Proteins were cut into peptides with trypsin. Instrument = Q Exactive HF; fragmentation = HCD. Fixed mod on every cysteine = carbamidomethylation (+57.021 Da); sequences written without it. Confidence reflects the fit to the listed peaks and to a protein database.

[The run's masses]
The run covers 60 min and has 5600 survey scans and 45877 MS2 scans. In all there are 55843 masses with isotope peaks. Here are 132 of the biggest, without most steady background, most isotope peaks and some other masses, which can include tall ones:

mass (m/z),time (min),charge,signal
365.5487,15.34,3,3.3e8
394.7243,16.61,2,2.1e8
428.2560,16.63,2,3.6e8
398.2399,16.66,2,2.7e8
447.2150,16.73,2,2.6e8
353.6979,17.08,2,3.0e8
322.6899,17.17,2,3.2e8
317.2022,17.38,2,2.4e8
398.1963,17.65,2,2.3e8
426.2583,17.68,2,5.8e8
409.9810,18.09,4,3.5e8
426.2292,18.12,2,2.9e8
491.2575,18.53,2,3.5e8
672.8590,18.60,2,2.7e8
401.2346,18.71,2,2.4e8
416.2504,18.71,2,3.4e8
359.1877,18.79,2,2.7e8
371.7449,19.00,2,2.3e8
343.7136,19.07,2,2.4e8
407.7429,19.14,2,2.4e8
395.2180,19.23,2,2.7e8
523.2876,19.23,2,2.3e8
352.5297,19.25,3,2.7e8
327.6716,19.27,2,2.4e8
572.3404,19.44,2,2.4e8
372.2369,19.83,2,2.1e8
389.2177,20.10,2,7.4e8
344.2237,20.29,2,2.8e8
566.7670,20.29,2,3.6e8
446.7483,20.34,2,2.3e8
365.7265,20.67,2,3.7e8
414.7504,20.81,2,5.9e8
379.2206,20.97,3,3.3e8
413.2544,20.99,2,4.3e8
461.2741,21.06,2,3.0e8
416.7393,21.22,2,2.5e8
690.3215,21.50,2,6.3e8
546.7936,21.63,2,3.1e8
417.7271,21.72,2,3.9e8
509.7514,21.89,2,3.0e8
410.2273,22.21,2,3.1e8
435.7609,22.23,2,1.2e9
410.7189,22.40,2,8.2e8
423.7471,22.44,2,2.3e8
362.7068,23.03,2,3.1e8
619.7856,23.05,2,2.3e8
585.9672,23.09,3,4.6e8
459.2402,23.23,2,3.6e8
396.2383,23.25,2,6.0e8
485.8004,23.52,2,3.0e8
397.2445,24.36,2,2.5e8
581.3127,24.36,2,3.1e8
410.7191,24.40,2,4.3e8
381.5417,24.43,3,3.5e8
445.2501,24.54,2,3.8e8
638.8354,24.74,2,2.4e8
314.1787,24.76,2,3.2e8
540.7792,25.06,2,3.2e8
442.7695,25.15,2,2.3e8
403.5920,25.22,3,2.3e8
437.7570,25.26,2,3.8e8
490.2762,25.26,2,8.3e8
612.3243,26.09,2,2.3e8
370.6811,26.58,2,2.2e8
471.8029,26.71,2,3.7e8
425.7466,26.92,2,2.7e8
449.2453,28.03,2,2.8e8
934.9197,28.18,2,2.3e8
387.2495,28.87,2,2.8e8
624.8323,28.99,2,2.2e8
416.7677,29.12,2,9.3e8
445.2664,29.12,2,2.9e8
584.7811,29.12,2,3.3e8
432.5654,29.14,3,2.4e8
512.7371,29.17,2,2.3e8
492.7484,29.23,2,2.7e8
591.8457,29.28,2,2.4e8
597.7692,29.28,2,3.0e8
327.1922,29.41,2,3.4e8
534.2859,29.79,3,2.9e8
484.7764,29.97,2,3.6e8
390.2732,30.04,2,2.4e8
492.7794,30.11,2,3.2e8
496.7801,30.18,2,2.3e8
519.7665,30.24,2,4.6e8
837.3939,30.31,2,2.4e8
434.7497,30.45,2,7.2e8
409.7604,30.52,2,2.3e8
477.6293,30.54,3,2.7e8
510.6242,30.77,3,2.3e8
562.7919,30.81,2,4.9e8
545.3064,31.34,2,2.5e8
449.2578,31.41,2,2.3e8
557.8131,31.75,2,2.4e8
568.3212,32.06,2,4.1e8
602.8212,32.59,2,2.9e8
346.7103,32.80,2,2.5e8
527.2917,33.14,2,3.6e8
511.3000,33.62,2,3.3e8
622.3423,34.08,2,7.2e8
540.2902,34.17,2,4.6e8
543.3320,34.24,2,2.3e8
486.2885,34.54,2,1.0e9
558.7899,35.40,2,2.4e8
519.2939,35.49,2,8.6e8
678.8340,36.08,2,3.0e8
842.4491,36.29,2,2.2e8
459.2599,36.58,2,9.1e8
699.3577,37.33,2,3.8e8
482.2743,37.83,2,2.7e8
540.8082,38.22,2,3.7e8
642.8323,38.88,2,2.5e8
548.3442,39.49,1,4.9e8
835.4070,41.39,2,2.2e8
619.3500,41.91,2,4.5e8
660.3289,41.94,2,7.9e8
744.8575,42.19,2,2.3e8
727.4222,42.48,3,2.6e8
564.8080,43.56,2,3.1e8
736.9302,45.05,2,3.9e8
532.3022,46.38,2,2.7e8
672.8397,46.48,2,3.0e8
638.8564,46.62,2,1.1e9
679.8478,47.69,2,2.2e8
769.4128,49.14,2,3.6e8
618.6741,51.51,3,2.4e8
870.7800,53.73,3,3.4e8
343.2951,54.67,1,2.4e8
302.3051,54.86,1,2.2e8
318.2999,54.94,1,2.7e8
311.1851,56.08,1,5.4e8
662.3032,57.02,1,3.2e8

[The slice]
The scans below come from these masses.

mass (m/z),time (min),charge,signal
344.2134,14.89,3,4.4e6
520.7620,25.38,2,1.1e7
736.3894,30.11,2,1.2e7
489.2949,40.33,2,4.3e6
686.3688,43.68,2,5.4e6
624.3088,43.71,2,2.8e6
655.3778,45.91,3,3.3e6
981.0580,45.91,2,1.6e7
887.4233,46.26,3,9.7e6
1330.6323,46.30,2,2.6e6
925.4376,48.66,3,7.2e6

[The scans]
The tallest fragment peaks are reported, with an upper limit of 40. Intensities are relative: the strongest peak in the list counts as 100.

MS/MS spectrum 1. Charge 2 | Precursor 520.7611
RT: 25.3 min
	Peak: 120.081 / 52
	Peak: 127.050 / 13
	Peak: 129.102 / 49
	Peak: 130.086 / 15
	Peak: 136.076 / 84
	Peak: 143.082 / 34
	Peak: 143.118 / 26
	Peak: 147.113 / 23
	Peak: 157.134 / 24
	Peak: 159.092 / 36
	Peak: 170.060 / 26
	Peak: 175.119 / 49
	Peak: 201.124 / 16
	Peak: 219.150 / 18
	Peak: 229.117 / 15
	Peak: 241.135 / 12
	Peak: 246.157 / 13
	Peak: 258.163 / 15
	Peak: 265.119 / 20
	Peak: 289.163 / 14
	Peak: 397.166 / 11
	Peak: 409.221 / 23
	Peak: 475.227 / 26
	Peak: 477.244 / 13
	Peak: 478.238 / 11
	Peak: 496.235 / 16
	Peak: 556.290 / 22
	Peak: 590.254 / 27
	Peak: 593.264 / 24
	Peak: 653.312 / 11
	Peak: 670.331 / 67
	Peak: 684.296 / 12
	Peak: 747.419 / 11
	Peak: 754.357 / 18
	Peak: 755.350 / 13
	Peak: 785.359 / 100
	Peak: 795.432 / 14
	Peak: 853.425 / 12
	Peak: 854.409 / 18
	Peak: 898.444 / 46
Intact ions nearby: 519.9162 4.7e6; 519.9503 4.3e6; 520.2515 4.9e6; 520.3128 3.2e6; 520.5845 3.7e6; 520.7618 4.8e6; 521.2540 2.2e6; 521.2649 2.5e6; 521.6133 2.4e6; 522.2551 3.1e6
Call: AALDNFYAR
Reliability: 99%
Peaks accounted for: y1 = 175.119; y2 = 246.157; y3 = 409.221; y4 = 556.290; y5 = 670.331; y6 = 785.359; y7 = 898.444; b2 = 143.082; y5-NH3 = 653.312; LD-CO internal = 201.124; LD internal = 229.117; imm F = 120.081; imm Y = 136.076

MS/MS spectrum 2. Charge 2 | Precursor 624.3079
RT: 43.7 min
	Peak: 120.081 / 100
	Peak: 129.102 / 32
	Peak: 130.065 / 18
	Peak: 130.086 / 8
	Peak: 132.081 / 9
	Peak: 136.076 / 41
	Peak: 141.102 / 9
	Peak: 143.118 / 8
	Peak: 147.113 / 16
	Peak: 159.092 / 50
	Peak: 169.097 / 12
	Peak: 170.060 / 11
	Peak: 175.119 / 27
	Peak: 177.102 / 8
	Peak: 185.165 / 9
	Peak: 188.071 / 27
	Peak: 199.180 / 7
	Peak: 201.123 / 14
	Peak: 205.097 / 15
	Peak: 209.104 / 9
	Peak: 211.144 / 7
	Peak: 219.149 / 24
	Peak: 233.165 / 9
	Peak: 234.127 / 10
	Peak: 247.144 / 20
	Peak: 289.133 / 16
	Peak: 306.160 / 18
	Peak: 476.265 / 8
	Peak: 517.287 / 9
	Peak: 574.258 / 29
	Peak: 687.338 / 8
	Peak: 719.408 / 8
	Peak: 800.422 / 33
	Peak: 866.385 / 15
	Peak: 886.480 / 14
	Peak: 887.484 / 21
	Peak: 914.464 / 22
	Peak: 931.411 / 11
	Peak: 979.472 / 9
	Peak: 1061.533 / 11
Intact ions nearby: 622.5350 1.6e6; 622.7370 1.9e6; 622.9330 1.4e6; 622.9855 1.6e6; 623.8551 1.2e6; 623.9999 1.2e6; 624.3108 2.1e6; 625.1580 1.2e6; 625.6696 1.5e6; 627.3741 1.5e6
Call: unidentified

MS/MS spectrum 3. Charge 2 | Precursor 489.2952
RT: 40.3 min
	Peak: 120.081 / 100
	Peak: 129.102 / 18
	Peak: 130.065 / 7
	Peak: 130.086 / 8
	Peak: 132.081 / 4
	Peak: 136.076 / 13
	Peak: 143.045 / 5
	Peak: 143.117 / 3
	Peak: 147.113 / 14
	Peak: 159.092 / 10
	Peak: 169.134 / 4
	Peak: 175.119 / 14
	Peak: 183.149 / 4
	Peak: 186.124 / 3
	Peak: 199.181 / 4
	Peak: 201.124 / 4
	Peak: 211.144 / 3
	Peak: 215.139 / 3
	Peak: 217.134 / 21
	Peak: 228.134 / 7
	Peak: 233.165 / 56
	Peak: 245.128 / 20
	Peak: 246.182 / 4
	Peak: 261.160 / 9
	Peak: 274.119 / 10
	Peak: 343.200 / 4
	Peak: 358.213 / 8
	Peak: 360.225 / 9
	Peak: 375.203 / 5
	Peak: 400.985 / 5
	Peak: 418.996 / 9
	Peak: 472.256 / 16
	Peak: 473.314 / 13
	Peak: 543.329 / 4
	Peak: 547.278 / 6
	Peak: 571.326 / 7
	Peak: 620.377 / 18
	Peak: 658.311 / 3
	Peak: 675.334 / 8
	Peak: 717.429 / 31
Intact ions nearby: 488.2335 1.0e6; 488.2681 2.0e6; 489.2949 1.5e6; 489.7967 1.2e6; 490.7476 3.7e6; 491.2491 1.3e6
Call: IFPFLNVK
Reliability: 99%
Peaks accounted for: y1 = 147.113; y2 = 246.182; y3 = 360.225; y5 = 620.377; y6 = 717.429; b2 = 261.160; b3 = 358.213; y1-H2O = 129.102; y1-NH3 = 130.086; y3-NH3 = 343.200; a2 = 233.165; FP-CO internal = 217.134; LN internal = 228.134; FP internal = 245.128; FLN internal = 375.203; PFLN internal = 472.256; PFLNV internal = 571.326; imm F = 120.081

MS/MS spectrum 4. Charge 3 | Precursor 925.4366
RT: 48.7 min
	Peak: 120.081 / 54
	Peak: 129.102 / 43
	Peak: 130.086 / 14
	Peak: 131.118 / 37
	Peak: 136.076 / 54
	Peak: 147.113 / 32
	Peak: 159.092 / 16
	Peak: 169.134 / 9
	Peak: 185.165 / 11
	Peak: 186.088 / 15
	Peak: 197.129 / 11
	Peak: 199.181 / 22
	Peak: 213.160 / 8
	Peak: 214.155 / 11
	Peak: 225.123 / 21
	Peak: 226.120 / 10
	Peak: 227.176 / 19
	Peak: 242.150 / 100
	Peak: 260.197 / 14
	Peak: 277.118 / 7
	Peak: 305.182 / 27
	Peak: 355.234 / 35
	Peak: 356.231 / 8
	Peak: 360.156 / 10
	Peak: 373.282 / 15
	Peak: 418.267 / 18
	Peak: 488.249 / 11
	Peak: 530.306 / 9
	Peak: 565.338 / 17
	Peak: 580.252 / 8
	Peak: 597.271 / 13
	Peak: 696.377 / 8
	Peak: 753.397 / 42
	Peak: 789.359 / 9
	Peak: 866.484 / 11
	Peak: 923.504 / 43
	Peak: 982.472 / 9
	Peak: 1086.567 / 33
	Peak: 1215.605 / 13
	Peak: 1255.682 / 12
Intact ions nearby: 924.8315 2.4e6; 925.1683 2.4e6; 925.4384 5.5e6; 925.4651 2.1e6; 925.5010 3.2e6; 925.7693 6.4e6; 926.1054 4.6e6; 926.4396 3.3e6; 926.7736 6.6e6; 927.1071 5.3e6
Call: GQGPAWANSLFEDNAEYGLGMFLGTK as its M+1 isotope
Reliability: 98%
Peaks accounted for: y1 = 147.113; y3 = 305.182; y4 = 418.267; y5 = 565.338; y6 = 696.377; y7 = 753.397; y8 = 866.484; y9 = 923.504; y10 = 1086.567; y11 = 1215.605; b2 = 186.088; b10 = 982.472; y1-H2O = 129.102; y1-NH3 = 130.086; b6-NH3 = 580.252; GPA internal = 226.120; FE internal = 277.118; imm F = 120.081; imm Y = 136.076; imm W = 159.092

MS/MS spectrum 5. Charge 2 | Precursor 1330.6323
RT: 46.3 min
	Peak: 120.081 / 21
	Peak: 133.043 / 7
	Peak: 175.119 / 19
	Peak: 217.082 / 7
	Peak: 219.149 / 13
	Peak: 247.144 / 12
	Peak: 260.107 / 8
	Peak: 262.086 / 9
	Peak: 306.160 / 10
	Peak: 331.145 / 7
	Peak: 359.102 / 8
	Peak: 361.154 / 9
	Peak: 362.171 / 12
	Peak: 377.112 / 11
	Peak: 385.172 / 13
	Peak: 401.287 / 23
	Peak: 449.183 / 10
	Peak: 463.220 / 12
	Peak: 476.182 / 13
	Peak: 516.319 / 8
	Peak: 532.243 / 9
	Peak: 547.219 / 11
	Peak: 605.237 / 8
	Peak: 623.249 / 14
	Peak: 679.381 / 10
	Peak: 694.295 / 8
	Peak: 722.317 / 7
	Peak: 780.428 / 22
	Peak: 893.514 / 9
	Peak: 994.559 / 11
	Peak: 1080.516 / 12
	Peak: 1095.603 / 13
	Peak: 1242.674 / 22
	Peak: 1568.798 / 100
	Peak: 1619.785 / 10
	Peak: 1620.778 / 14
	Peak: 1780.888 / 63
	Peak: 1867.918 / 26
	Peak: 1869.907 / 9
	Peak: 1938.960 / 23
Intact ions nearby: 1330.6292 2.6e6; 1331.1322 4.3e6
Call: FVDTCVASPDPNDFTTLTYDLIR
Reliability: 99%
Peaks accounted for: y1 = 175.119; y3 = 401.287; y4 = 516.319; y5 = 679.381; y6 = 780.428; y7 = 893.514; y8 = 994.559; y9 = 1095.603; y10 = 1242.674; y13 = 1568.798; y15 = 1780.888; y16 = 1867.918; y17 = 1938.960; b2 = 247.144; b3 = 362.171; b4 = 463.220; b5 = 623.249; b6 = 722.317; b5-H2O = 605.237; a2 = 219.149; DT internal = 217.082; CV internal = 260.107; TC internal = 262.086; CVA internal = 331.145; DTC-H2O internal = 359.102; TCV internal = 361.154; DTC internal = 377.112; VDTC internal = 476.182; imm F = 120.081; imm C(cam) = 133.043

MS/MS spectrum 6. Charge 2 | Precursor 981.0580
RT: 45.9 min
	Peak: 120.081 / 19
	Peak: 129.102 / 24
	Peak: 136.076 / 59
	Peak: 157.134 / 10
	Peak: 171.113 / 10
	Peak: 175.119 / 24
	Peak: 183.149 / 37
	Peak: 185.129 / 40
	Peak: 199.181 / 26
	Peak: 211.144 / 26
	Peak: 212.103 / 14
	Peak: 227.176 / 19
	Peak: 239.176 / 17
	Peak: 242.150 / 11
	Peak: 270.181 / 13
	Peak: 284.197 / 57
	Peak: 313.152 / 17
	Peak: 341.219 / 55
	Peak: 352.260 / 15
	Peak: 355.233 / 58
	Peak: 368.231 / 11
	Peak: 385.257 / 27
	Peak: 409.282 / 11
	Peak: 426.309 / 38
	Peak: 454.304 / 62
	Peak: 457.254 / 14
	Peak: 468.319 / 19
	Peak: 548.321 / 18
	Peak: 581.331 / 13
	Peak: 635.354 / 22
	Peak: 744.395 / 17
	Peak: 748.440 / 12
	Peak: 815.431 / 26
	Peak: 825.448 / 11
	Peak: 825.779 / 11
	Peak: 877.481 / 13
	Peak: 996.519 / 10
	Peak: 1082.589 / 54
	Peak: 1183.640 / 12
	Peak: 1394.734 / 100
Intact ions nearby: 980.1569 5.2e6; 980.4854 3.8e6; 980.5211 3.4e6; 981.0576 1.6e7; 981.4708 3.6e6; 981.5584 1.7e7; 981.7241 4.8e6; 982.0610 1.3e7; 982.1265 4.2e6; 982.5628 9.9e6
Call: IAVLGIPNTPGIAYSIFSK
Reliability: 98%
Peaks accounted for: y5 = 581.331; y6 = 744.395; y7 = 815.431; y10 = 1082.589; y11 = 1183.640; y13 = 1394.734; b2 = 185.129; b3 = 284.197; b5 = 454.304; y1-H2O = 129.102; a2 = 157.134; a5 = 426.309; AV internal = 171.113; IP-CO internal = 183.149; IP internal = 211.144; PN internal = 212.103; GIA internal = 242.150; VLG internal = 270.181; PNT internal = 313.152; AVLG internal = 341.219; imm F = 120.081; imm Y = 136.076

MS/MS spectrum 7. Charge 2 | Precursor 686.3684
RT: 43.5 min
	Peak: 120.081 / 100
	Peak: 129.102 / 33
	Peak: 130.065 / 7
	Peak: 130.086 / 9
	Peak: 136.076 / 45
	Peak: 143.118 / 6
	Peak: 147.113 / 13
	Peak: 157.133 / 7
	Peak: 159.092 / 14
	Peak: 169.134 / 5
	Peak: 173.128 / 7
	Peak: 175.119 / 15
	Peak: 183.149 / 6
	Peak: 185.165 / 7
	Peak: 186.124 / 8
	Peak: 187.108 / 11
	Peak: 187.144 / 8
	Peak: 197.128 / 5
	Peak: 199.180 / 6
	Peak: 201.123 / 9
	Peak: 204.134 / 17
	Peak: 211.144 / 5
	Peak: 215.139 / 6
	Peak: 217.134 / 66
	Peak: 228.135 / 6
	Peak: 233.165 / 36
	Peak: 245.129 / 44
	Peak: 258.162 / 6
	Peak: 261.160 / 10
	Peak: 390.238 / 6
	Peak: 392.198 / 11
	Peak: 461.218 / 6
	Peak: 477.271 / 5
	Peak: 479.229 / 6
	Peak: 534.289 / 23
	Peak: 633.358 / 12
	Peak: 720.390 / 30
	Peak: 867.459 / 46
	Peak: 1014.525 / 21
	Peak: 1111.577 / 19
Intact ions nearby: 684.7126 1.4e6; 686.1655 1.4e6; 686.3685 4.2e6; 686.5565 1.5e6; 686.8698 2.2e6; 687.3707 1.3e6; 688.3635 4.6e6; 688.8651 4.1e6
Call: LFPFFSVGSSVGK
Reliability: 99%
Peaks accounted for: y1 = 147.113; y2 = 204.134; y4 = 390.238; y5 = 477.271; y6 = 534.289; y7 = 633.358; y8 = 720.390; y9 = 867.459; y10 = 1014.525; y11 = 1111.577; b2 = 261.160; y1-H2O = 129.102; y1-NH3 = 130.086; y2-H2O = 186.124; y2-NH3 = 187.108; a2 = 233.165; FP-CO internal = 217.134; FP internal = 245.129; FPF internal = 392.198; PFFS internal = 479.229; imm F = 120.081

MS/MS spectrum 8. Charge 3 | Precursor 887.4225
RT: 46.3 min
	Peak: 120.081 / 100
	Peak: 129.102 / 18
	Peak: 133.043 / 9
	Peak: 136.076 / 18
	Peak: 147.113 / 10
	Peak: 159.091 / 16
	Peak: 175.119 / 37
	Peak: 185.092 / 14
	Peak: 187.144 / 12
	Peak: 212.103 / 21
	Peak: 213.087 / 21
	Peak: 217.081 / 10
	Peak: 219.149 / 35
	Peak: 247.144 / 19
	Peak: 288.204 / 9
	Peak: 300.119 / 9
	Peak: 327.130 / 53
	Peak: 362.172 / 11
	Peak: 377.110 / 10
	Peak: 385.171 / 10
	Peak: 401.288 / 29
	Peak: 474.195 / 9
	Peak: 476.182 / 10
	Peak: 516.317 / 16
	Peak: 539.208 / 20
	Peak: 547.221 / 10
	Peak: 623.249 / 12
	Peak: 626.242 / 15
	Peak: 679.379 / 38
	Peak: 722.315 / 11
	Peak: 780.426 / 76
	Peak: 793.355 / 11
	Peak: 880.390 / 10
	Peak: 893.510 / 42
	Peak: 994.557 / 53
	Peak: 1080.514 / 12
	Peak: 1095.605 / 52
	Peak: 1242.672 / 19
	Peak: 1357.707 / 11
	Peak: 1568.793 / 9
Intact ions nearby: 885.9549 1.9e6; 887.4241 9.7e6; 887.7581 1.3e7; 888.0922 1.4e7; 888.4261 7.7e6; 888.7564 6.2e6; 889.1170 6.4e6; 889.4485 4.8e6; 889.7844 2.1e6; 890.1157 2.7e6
The same neutral mass as scan 5, at another charge and at about the same time. Recurring here: scan 5's y4, y5, y6, y7, y8, y9, y10 and y13.
Call: FVDTCVASPDPNDFTTLTYDLIR
Reliability: 99%
Peaks accounted for: y1 = 175.119; y2 = 288.204; y3 = 401.288; y4 = 516.317; y5 = 679.379; y6 = 780.426; y7 = 893.510; y8 = 994.557; y9 = 1095.605; y10 = 1242.672; y11 = 1357.707; y13 = 1568.793; b2 = 247.144; b3 = 362.172; b5 = 623.249; b6 = 722.315; b7 = 793.355; b8 = 880.390; a2 = 219.149; SP internal = 185.092; PN internal = 212.103; PD internal = 213.087; DT internal = 217.081; SPD internal = 300.119; DPN internal = 327.130; DTC internal = 377.110; VDTC internal = 476.182; PDPND internal = 539.208; imm F = 120.081; imm C(cam) = 133.043; imm Y = 136.076

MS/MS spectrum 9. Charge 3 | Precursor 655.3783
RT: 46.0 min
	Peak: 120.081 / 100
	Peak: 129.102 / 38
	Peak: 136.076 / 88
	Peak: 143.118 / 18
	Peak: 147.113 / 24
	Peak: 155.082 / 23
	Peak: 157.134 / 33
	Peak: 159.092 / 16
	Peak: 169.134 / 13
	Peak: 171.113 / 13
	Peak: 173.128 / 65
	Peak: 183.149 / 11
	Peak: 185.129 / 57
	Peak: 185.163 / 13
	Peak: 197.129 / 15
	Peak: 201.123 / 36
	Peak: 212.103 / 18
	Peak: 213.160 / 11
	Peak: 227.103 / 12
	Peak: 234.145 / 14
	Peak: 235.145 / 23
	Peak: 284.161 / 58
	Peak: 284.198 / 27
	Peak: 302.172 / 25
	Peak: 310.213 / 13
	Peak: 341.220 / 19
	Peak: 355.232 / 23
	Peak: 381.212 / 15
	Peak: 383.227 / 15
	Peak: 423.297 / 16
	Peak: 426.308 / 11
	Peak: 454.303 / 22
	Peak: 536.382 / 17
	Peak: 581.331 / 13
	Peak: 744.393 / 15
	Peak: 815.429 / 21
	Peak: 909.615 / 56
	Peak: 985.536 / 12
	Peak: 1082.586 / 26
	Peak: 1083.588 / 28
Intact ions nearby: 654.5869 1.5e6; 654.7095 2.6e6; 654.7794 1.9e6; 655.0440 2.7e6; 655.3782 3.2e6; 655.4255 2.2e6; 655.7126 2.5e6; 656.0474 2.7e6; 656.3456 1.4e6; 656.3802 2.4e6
Call: IAVLGIPNTPGIAYSIFSK as its M+3 isotope
Reliability: 98%
Peaks accounted for: y1 = 147.113; y2 = 234.145; y3 = 381.212; y5 = 581.331; y6 = 744.393; y7 = 815.429; y9 = 985.536; y10 = 1082.586; b2 = 185.129; b3 = 284.198; b5 = 454.303; y1-H2O = 129.102; a2 = 157.134; a5 = 426.308; AV-CO internal = 143.118; PG internal = 155.082; AV internal = 171.113; SI-CO internal = 173.128; SI internal = 201.123; PN internal = 212.103; VL internal = 213.160; AVLG internal = 341.220; imm F = 120.081; imm Y = 136.076; y10 13C = 1083.588

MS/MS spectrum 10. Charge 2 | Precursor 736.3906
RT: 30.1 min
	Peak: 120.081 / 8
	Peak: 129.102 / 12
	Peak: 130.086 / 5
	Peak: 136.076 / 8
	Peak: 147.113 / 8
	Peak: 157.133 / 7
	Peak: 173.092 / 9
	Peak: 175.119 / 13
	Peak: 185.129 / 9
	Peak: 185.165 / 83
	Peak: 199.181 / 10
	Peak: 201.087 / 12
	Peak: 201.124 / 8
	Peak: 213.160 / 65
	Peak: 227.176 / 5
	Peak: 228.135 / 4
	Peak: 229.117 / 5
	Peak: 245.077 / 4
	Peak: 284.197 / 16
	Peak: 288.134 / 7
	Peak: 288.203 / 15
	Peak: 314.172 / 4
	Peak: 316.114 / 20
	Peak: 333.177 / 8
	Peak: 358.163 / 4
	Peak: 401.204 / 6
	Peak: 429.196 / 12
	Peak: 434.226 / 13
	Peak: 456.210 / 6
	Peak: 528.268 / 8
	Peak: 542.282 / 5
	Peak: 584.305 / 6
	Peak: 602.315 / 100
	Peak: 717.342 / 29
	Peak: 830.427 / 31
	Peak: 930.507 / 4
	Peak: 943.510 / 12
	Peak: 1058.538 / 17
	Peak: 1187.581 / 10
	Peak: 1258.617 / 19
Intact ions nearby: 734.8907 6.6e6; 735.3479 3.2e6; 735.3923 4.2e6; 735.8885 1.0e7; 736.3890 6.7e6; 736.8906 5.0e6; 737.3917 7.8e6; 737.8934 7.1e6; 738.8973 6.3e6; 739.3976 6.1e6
Call: VLAEDIIDPATGEK as its M+1 isotope
Reliability: 99%
Peaks accounted for: y1 = 147.113; y3 = 333.177; y4 = 434.226; y6 = 602.315; y7 = 717.342; y8 = 830.427; y9 = 943.510; y10 = 1058.538; y11 = 1187.581; y12 = 1258.617; b2 = 213.160; b3 = 284.197; b5 = 528.268; y1-H2O = 129.102; y1-NH3 = 130.086; y6-H2O = 584.305; a2 = 185.165; LA-CO internal = 157.133; AT internal = 173.092; LA internal = 185.129; II-CO internal = 199.181; AE internal = 201.087; DI-CO internal = 201.124; II internal = 227.176; DI internal = 229.117; ED internal = 245.077; LAE internal = 314.172; AED internal = 316.114; EDI internal = 358.163; LAED internal = 429.196; PATGE internal = 456.210

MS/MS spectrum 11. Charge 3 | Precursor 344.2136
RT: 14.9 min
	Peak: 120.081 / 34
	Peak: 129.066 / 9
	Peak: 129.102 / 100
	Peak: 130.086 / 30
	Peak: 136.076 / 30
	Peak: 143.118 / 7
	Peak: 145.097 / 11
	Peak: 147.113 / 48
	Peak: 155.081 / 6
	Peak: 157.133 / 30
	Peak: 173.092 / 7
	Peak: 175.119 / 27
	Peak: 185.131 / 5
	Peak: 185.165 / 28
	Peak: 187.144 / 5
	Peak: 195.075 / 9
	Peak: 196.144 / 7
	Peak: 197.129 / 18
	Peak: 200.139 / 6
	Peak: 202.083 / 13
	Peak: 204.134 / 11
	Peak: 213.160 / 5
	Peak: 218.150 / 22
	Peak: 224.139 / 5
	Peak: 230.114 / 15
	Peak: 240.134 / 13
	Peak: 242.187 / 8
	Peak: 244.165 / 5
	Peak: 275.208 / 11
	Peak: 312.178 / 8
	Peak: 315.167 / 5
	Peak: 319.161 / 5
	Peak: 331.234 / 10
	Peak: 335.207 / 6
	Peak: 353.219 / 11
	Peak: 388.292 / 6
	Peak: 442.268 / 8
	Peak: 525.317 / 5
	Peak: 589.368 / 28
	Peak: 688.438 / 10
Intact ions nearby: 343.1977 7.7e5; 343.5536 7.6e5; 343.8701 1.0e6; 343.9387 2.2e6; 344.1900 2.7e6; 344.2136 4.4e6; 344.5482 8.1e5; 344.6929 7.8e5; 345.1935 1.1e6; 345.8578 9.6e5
Call: TQLVSNLKK
Reliability: 95%
Peaks accounted for: y1 = 147.113; y2 = 275.208; y3 = 388.292; y5 = 589.368; y6 = 688.438; b2 = 230.114; b4 = 442.268; y1-H2O = 129.102; y1-NH3 = 130.086; SNL internal = 315.167

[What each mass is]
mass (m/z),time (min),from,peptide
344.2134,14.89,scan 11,TQLVSNLKK
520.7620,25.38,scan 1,AALDNFYAR
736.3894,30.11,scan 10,VLAEDIIDPATGEK as its M+1 isotope
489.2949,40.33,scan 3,IFPFLNVK
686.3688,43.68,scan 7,LFPFFSVGSSVGK
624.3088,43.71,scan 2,unlabelled
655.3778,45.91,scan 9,IAVLGIPNTPGIAYSIFSK as its M+3 isotope
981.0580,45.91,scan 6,IAVLGIPNTPGIAYSIFSK
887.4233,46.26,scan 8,FVDTCVASPDPNDFTTLTYDLIR
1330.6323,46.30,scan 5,FVDTCVASPDPNDFTTLTYDLIR
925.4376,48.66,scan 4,GQGPAWANSLFEDNAEYGLGMFLGTK as its M+1 isotope